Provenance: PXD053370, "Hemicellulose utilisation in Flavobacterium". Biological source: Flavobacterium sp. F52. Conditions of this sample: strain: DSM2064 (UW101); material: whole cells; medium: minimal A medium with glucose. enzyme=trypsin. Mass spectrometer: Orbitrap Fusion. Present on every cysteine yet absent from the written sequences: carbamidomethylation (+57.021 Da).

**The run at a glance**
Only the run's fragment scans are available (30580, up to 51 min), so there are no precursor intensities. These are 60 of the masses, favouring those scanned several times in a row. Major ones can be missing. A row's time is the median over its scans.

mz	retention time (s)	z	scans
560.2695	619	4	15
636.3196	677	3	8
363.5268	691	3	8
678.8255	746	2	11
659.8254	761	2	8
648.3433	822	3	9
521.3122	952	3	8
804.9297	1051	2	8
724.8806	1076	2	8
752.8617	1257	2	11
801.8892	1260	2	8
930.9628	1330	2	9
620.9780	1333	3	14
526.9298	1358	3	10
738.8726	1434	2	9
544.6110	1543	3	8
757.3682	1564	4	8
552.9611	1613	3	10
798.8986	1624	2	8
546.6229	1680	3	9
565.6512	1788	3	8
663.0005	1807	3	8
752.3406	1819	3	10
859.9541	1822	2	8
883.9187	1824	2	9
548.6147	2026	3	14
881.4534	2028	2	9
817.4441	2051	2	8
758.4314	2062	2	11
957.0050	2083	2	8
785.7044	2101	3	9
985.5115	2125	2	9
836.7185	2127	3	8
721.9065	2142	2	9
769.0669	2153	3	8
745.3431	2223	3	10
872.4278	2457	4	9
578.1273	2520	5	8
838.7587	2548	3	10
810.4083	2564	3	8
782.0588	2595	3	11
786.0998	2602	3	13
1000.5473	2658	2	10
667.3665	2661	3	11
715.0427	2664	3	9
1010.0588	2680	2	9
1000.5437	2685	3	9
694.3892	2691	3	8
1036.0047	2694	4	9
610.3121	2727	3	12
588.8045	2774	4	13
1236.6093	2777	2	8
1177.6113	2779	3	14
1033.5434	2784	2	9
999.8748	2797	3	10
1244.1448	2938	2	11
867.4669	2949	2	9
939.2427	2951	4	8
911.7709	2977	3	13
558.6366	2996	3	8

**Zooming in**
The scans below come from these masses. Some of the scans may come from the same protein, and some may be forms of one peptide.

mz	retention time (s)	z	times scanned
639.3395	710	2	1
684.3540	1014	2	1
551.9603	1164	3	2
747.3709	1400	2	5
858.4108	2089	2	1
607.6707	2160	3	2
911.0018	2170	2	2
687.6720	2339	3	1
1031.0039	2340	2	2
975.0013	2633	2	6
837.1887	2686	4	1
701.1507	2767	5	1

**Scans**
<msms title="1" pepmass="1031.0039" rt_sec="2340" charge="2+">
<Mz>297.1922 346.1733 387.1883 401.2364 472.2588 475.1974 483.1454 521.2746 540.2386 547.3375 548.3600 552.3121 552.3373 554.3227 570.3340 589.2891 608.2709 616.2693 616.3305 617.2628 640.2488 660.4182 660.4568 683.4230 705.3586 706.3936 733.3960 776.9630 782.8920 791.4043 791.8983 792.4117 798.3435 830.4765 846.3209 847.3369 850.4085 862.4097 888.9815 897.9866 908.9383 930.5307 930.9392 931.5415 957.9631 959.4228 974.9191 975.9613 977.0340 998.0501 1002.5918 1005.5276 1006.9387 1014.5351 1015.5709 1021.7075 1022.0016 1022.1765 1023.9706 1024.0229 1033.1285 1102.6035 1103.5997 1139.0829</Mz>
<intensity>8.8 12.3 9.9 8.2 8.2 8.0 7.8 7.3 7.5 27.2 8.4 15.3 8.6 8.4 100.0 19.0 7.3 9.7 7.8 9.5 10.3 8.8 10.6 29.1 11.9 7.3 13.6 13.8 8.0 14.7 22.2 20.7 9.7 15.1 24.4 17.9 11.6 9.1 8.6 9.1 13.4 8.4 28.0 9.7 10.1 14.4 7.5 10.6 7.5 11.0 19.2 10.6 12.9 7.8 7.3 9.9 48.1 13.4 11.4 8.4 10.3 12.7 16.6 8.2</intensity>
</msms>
Marked peaks:
- 570.33: y5
- 683.42: y6
- 830.48: y7
- 1015.57: y9
- 1102.60: y10
- 791.90: y14(2+)
- 930.94: y16(2+)
- 616.27: b5
- 846.32: b7
- 959.42: b8
- 782.89: y14-H2O(2+)
- 346.17: b3-H2O
- 1022.00: precursor-H2O(2+)
- 387.19: int(DLSA)
- 483.15: int(DHDD)
- 1103.60: y10 13C
Proposed sequence: ISYDHDDLSANFLPANLR, 99%

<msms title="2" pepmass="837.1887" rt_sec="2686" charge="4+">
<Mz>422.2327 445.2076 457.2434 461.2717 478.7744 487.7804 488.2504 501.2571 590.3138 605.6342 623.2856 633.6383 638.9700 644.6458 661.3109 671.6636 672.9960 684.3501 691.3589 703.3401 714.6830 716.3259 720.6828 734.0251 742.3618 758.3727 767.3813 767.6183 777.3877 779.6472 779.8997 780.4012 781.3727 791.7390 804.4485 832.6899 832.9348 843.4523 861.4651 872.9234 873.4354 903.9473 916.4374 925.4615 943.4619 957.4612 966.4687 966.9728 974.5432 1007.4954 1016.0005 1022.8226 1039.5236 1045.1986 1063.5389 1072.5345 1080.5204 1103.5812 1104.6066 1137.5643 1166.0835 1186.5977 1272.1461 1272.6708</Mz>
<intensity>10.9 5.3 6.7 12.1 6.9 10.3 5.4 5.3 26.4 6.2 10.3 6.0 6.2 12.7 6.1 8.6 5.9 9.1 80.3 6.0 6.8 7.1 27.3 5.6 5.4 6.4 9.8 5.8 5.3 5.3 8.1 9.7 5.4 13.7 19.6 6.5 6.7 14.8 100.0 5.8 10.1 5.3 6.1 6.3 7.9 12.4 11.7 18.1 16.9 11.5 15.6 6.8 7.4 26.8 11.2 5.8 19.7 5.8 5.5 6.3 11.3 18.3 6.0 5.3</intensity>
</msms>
Marked peaks:
- 461.27: y5
- 590.31: y6
- 691.36: y7
- 804.45: y8
- 861.47: y9
- 974.54: y10
- 487.78: y10(2+)
- 1103.58: y11
- 1045.20: y30(3+)
- 1072.53: b20(2+)
- 1186.60: b22(2+)
- 843.45: y9-H2O
- 422.23: y9-H2O(2+)
- 478.77: y10-H2O(2+)
- 1063.54: b20-H2O(2+)
- 832.69: precursor-H2O(4+)
- 832.93: precursor-NH3(4+)
- 703.34: int(PNFTDK)
Proposed sequence: IVPNFTDKNLAEDGEKLASTVELGLTESLGGK, 90%

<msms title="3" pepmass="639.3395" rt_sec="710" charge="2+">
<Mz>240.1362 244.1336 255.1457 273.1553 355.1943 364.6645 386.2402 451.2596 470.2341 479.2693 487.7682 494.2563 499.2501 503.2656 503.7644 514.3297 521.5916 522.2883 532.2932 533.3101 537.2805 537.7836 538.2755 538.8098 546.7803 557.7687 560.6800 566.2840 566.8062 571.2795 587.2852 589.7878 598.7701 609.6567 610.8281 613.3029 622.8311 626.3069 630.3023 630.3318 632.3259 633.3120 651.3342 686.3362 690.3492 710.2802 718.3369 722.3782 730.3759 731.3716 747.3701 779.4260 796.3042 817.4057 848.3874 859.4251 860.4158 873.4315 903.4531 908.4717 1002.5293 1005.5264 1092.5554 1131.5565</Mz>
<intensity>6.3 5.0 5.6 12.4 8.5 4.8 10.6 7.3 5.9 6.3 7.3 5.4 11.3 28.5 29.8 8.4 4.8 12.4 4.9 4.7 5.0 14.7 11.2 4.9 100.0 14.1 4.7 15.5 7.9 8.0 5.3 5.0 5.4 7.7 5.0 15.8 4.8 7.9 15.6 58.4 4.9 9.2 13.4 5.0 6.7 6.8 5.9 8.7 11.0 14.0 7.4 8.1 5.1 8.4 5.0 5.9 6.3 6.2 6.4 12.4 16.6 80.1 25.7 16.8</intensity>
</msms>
Marked peaks:
- 522.29: y4
- 651.33: y5
- 779.43: y6
- 908.47: y7
- 1005.53: y8
- 503.27: y8(2+)
- 1092.56: y9
- 546.78: y9(2+)
- 610.83: y10(2+)
- 273.16: b3
- 499.25: b5
- 903.45: b8
- 1002.53: b9
- 1131.56: b10
- 566.28: b10(2+)
- 494.26: y8-H2O(2+)
- 255.15: b3-H2O
- 557.77: b10-NH3(2+)
- 630.33: precursor-H2O(2+)
- 355.19: int(PEK)
- 730.38: int(PEKEFV)
- 503.76: y8(2+) 13C
Proposed sequence: GKSPEKEFVEK, 99%

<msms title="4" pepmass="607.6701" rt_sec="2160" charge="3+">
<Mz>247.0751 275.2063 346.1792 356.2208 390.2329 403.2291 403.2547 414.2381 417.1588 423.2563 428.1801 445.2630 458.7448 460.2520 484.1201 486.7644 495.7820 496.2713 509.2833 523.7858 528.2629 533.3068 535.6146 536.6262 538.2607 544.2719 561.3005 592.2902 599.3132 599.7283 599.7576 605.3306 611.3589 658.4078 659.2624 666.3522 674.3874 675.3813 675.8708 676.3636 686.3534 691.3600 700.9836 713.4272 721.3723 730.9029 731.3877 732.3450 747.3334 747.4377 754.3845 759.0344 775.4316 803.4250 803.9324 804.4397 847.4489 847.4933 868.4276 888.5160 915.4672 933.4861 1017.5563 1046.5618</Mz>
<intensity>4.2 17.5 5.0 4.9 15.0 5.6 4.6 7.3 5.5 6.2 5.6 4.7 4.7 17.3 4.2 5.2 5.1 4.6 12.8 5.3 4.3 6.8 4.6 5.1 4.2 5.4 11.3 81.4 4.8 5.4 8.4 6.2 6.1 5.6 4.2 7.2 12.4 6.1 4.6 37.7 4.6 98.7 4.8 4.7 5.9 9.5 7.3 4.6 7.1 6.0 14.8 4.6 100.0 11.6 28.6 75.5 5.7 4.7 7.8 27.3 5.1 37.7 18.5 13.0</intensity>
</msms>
Marked peaks:
- 275.21: y2
- 390.23: y3
- 592.29: y5
- 691.36: y6
- 346.18: y6(2+)
- 804.44: y7
- 933.49: y8
- 1046.56: y9
- 523.79: y9(2+)
- 666.35: y12(2+)
- 803.93: y14(2+)
- 605.33: b5
- 676.36: b6
- 775.43: b7
- 888.52: b8
- 1017.56: b9
- 509.28: b9(2+)
- 915.47: y8-H2O
- 747.44: a7
- 417.16: int(VSDD)
Proposed sequence: TIFKDAVIEIVSDDKK, 99%

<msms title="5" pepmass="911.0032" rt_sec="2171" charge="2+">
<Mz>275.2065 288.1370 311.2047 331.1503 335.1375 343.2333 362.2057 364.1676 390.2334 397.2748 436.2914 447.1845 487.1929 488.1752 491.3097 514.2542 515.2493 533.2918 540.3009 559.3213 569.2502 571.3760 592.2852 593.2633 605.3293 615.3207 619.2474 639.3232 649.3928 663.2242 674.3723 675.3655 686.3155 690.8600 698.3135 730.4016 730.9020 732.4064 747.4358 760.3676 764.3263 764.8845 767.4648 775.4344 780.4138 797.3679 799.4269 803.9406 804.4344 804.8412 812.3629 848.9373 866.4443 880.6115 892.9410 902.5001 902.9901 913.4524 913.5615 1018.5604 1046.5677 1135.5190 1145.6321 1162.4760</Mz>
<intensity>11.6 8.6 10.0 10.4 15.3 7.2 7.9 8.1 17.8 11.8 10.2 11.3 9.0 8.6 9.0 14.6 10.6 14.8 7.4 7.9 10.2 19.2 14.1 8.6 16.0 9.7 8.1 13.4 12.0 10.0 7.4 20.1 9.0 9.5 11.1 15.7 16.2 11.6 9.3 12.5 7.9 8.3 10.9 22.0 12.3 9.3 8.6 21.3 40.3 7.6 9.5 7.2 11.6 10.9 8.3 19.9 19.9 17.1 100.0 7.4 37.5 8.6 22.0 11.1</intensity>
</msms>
Same neutral mass as scan 4, in a different charge state and at about the same time. Shared peaks include that scan's b5, b7, y2, y3, y5, y7, y9 and y14(2+).
Marked peaks:
- 275.21: y2
- 390.23: y3
- 592.29: y5
- 804.43: y7
- 1046.57: y9
- 1145.63: y10
- 730.40: y13(2+)
- 803.94: y14(2+)
- 362.21: b3
- 605.33: b5
- 775.43: b7
- 764.88: b14-H2O(2+)
- 747.44: a7
- 902.50: precursor-NH3(2+)
- 730.90: y13(2+) 13C
Proposed sequence: TIFKDAVIEIVSDDKK, 99%

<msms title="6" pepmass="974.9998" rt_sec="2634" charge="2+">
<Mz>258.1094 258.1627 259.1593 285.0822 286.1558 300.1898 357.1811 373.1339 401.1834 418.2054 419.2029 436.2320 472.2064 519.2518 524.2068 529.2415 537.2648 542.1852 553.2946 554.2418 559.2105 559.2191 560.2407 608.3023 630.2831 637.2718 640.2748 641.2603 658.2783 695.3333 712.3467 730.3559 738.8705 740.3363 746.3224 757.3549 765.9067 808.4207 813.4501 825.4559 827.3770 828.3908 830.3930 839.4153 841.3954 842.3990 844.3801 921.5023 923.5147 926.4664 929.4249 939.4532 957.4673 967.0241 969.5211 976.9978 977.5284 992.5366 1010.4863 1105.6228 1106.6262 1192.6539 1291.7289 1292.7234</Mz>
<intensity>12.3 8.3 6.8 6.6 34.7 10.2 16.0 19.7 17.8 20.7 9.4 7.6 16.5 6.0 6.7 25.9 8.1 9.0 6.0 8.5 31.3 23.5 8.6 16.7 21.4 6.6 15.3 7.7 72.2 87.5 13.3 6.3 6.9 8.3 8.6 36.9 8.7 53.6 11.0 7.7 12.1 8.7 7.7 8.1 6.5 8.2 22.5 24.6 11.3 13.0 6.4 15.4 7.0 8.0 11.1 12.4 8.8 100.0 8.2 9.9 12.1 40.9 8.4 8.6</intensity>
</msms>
Marked peaks:
- 537.26: y4
- 608.30: y5
- 695.33: y6
- 808.42: y7
- 921.50: y8
- 992.54: y9
- 1105.62: y10
- 1192.65: y11
- 1291.73: y12
- 286.16: b2
- 401.18: b3
- 529.24: b4
- 658.28: b5
- 757.35: b6
- 844.38: b7
- 957.47: b8
- 519.25: y4-H2O
- 765.91: y14-H2O(2+)
- 640.27: b5-H2O
- 641.26: b5-NH3
- 939.45: b8-H2O
- 1010.49: b9-H2O
- 258.16: a2
- 630.28: a5
- 258.11: int(QE)
- 300.19: int(VSI)
- 373.13: int(DQE)
- 472.21: int(DQEV)
- 559.21: int(WDQE)
- 1106.63: y10 13C
- 1292.72: y12 13C
Proposed sequence: VWDQEVSIALLSAQFDK, 99%

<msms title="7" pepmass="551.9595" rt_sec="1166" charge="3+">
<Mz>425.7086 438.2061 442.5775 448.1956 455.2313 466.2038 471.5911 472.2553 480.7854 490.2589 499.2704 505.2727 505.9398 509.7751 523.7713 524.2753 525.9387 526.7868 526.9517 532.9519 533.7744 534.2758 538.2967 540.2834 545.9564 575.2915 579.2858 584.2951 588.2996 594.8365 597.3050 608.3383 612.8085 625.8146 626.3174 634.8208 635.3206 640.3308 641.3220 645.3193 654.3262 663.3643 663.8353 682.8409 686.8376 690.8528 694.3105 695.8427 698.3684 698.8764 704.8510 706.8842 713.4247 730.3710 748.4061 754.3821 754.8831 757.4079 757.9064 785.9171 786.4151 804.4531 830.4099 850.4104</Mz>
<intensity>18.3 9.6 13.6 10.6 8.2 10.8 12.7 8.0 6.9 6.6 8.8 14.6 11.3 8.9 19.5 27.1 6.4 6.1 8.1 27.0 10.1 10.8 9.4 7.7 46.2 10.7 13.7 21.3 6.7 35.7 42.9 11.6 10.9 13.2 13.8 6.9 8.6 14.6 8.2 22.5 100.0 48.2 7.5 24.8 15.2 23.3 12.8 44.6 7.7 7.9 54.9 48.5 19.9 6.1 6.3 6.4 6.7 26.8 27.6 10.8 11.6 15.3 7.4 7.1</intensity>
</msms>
Marked peaks:
- 608.34: y5
- 523.77: b9(2+)
- 597.31: b10(2+)
- 654.33: b11(2+)
- 704.85: b12(2+)
- 754.38: b13(2+)
- 524.28: y9-H2O(2+)
- 588.30: b10-H2O(2+)
- 645.32: b11-H2O(2+)
- 695.84: b12-H2O(2+)
- 545.96: precursor-H2O(3+)
- 754.88: b13(2+) 13C
Proposed sequence: AKFNQVKDDFNTVK, 50%

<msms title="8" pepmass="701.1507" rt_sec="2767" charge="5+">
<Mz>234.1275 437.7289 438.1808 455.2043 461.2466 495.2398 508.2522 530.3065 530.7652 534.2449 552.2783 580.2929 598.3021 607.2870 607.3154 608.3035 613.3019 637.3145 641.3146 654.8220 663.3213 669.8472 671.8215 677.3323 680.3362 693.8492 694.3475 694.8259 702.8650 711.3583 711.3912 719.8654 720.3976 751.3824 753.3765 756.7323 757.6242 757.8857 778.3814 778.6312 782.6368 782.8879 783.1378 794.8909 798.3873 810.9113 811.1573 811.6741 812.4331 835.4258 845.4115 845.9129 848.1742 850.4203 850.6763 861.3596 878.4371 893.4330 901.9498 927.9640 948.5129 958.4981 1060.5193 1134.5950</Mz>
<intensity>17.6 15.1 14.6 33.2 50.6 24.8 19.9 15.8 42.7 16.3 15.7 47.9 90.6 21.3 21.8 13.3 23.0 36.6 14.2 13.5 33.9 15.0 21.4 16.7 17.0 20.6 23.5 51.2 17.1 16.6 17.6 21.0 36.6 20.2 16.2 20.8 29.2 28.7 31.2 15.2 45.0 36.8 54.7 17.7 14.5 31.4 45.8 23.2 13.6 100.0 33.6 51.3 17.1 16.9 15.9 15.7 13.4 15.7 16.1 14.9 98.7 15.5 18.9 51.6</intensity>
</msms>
Marked peaks:
- 461.25: y5
- 598.30: y6
- 711.39: y7
- 437.73: y8(2+)
- 495.24: y9(2+)
- 1060.52: y10
- 530.77: y10(2+)
- 580.29: y11(2+)
- 637.31: y12(2+)
- 694.83: y13(2+)
- 751.38: y14(2+)
- 794.89: y15(2+)
- 845.41: y16(2+)
- 901.95: y17(2+)
- 958.50: y18(2+)
- 850.42: b14(2+)
- 893.43: y17-NH3(2+)
- 234.13: a2
- 845.91: y16(2+) 13C
Proposed sequence: NFITPFDREDIHTLITSIDNVADYLHGAASR, 90%

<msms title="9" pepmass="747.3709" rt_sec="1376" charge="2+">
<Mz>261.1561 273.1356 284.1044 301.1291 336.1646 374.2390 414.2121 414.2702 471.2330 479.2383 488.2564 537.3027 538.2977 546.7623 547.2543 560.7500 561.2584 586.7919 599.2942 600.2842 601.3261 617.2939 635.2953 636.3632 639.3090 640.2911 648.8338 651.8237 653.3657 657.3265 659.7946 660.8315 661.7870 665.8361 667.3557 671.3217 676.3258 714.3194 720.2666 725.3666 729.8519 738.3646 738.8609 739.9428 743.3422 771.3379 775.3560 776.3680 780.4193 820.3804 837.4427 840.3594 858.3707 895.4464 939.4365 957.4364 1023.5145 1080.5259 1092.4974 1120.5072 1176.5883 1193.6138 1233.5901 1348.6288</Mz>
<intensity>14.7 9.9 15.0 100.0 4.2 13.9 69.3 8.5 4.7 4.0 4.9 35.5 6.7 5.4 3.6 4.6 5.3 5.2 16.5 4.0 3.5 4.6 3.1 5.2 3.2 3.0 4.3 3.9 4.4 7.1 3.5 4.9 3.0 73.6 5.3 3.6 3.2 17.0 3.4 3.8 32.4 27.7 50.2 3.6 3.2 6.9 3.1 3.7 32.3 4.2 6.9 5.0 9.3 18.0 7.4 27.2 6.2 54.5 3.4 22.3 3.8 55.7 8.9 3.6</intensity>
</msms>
Marked peaks:
- 261.16: y2
- 374.24: y3
- 537.30: y4
- 636.36: y5
- 780.42: y7
- 895.45: y8
- 1023.51: y9
- 1080.53: y10
- 1193.61: y11
- 665.84: y12(2+)
- 301.13: b2
- 414.21: b3
- 471.23: b4
- 599.29: b5
- 714.32: b6
- 771.34: b7
- 858.37: b8
- 957.44: b9
- 1120.51: b10
- 560.75: b10(2+)
- 1233.59: b11
- 617.29: b11(2+)
- 1176.59: y11-NH3
- 657.33: y12-NH3(2+)
- 840.36: b8-H2O
- 939.44: b9-H2O
- 273.14: a2
- 743.34: a7
- 738.36: precursor-H2O(2+)
- 738.86: precursor-NH3(2+)
Proposed sequence: YHLGQDGSVYLNK, 99%

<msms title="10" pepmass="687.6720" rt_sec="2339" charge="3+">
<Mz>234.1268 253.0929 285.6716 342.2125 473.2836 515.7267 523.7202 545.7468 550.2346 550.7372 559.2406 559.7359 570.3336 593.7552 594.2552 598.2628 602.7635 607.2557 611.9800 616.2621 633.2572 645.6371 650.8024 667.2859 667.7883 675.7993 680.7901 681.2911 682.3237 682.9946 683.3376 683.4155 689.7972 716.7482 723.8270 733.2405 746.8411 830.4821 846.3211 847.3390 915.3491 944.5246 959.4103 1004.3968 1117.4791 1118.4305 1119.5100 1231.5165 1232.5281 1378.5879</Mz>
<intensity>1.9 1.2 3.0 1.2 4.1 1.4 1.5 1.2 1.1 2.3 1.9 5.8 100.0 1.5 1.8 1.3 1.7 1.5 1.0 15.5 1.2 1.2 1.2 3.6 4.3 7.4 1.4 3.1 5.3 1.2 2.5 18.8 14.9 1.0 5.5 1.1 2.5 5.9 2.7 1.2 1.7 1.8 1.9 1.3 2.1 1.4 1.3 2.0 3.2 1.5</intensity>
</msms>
Same neutral mass as scan 1, at another charge and at about the same time. The peaks in common include scan 1's b5, b7, b8, y5, y6 and y7.
Marked peaks:
- 473.28: y4
- 570.33: y5
- 285.67: y5(2+)
- 683.42: y6
- 342.21: y6(2+)
- 830.48: y7
- 944.52: y8
- 616.26: b5
- 846.32: b7
- 959.41: b8
- 523.72: b9(2+)
- 1117.48: b10
- 559.24: b10(2+)
- 1231.52: b11
- 1378.59: b12
- 689.80: b12(2+)
- 598.26: b5-H2O
- 550.23: b10-H2O(2+)
- 607.26: b11-H2O(2+)
- 680.79: b12-H2O(2+)
- 681.29: b12-NH3(2+)
- 253.09: int(DH)
Proposed sequence: ISYDHDDLSANFLPANLR, 99%

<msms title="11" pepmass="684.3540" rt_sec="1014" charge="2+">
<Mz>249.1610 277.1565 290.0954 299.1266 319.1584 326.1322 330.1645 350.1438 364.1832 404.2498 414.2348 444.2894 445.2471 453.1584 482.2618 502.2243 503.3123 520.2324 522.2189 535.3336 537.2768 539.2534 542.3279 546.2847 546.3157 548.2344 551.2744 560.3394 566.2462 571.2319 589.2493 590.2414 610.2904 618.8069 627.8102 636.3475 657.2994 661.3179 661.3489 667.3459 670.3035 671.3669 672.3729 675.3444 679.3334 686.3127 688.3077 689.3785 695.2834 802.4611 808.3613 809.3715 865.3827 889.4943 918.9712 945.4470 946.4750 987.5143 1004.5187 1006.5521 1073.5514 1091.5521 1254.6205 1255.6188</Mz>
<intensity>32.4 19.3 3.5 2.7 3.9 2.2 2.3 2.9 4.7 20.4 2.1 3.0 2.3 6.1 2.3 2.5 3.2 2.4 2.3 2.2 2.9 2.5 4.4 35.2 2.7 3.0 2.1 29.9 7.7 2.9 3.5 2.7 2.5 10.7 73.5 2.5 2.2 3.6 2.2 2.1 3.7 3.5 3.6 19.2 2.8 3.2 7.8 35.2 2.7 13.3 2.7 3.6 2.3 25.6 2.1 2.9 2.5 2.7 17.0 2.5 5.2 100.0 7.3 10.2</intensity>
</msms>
Marked peaks:
- 404.25: y3
- 503.31: y4
- 560.34: y5
- 689.38: y6
- 802.46: y7
- 889.49: y8
- 445.25: y8(2+)
- 1004.52: y9
- 1091.55: y10
- 546.28: y10(2+)
- 1254.62: y11
- 627.81: y11(2+)
- 277.16: b2
- 364.18: b3
- 566.25: b5
- 679.33: b6
- 808.36: b7
- 865.38: b8
- 542.33: y5-H2O
- 671.37: y6-H2O
- 987.51: y9-NH3
- 1073.55: y10-H2O
- 537.28: y10-H2O(2+)
- 618.81: y11-H2O(2+)
- 548.23: b5-H2O
- 661.32: b6-H2O
- 249.16: a2
- 675.34: precursor-H2O(2+)
- 290.10: int(SDS)
- 330.16: int(SIE)
- 414.23: int(EGVK)
- 453.16: int(YSDS)
- 1255.62: y11 13C
Proposed sequence: IYSDSIEGVKEK, 99%

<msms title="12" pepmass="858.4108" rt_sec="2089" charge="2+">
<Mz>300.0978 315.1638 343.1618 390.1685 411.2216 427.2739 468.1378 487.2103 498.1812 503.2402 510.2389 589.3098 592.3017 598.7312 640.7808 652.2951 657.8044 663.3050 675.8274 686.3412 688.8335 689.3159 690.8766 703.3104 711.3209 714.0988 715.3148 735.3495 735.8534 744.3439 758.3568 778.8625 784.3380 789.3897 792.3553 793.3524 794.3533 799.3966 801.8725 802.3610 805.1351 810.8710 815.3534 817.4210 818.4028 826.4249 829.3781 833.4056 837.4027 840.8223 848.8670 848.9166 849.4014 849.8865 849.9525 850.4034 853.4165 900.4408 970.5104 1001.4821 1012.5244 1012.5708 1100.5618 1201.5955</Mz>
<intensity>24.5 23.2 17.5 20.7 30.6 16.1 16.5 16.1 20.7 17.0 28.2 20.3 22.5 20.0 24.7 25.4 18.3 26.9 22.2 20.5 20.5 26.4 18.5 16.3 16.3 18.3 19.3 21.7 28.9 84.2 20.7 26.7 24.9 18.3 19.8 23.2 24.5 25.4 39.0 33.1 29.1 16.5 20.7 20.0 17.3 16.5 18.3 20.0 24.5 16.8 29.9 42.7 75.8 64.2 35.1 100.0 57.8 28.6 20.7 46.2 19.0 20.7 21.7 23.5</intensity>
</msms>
Marked peaks:
- 799.40: y6
- 900.44: y7
- 1001.48: y8
- 1100.56: y9
- 1201.60: y10
- 744.34: y13(2+)
- 801.87: y14(2+)
- 343.16: b3
- 715.31: b7
- 592.30: y10-H2O(2+)
- 735.35: y13-H2O(2+)
- 735.85: y13-NH3(2+)
- 793.35: y14-NH3(2+)
- 498.18: b5-NH3
- 315.16: a3
- 849.40: precursor-H2O(2+)
- 849.89: precursor-NH3(2+)
Proposed sequence: IDNN[+0.9840]GTVTTNYFDLK, 80%; alternatively IDN[+0.9840]NGTVTTNYFDLK, 15%
The fragments leave the site open.

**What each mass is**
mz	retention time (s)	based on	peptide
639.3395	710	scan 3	GKSPEKEFVEK
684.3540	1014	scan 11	IYSDSIEGVKEK
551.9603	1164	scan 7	AKFNQVKDDFNTVK (uncertain)
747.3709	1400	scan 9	YHLGQDGSVYLNK
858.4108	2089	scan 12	IDNN[+0.9840]GTVTTNYFDLK (site uncertain)
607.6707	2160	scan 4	TIFKDAVIEIVSDDKK
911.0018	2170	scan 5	TIFKDAVIEIVSDDKK
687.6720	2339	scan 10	ISYDHDDLSANFLPANLR
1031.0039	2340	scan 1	ISYDHDDLSANFLPANLR
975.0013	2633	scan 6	VWDQEVSIALLSAQFDK
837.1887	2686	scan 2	IVPNFTDKNLAEDGEKLASTVELGLTESLGGK
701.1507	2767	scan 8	NFITPFDREDIHTLITSIDNVADYLHGAASR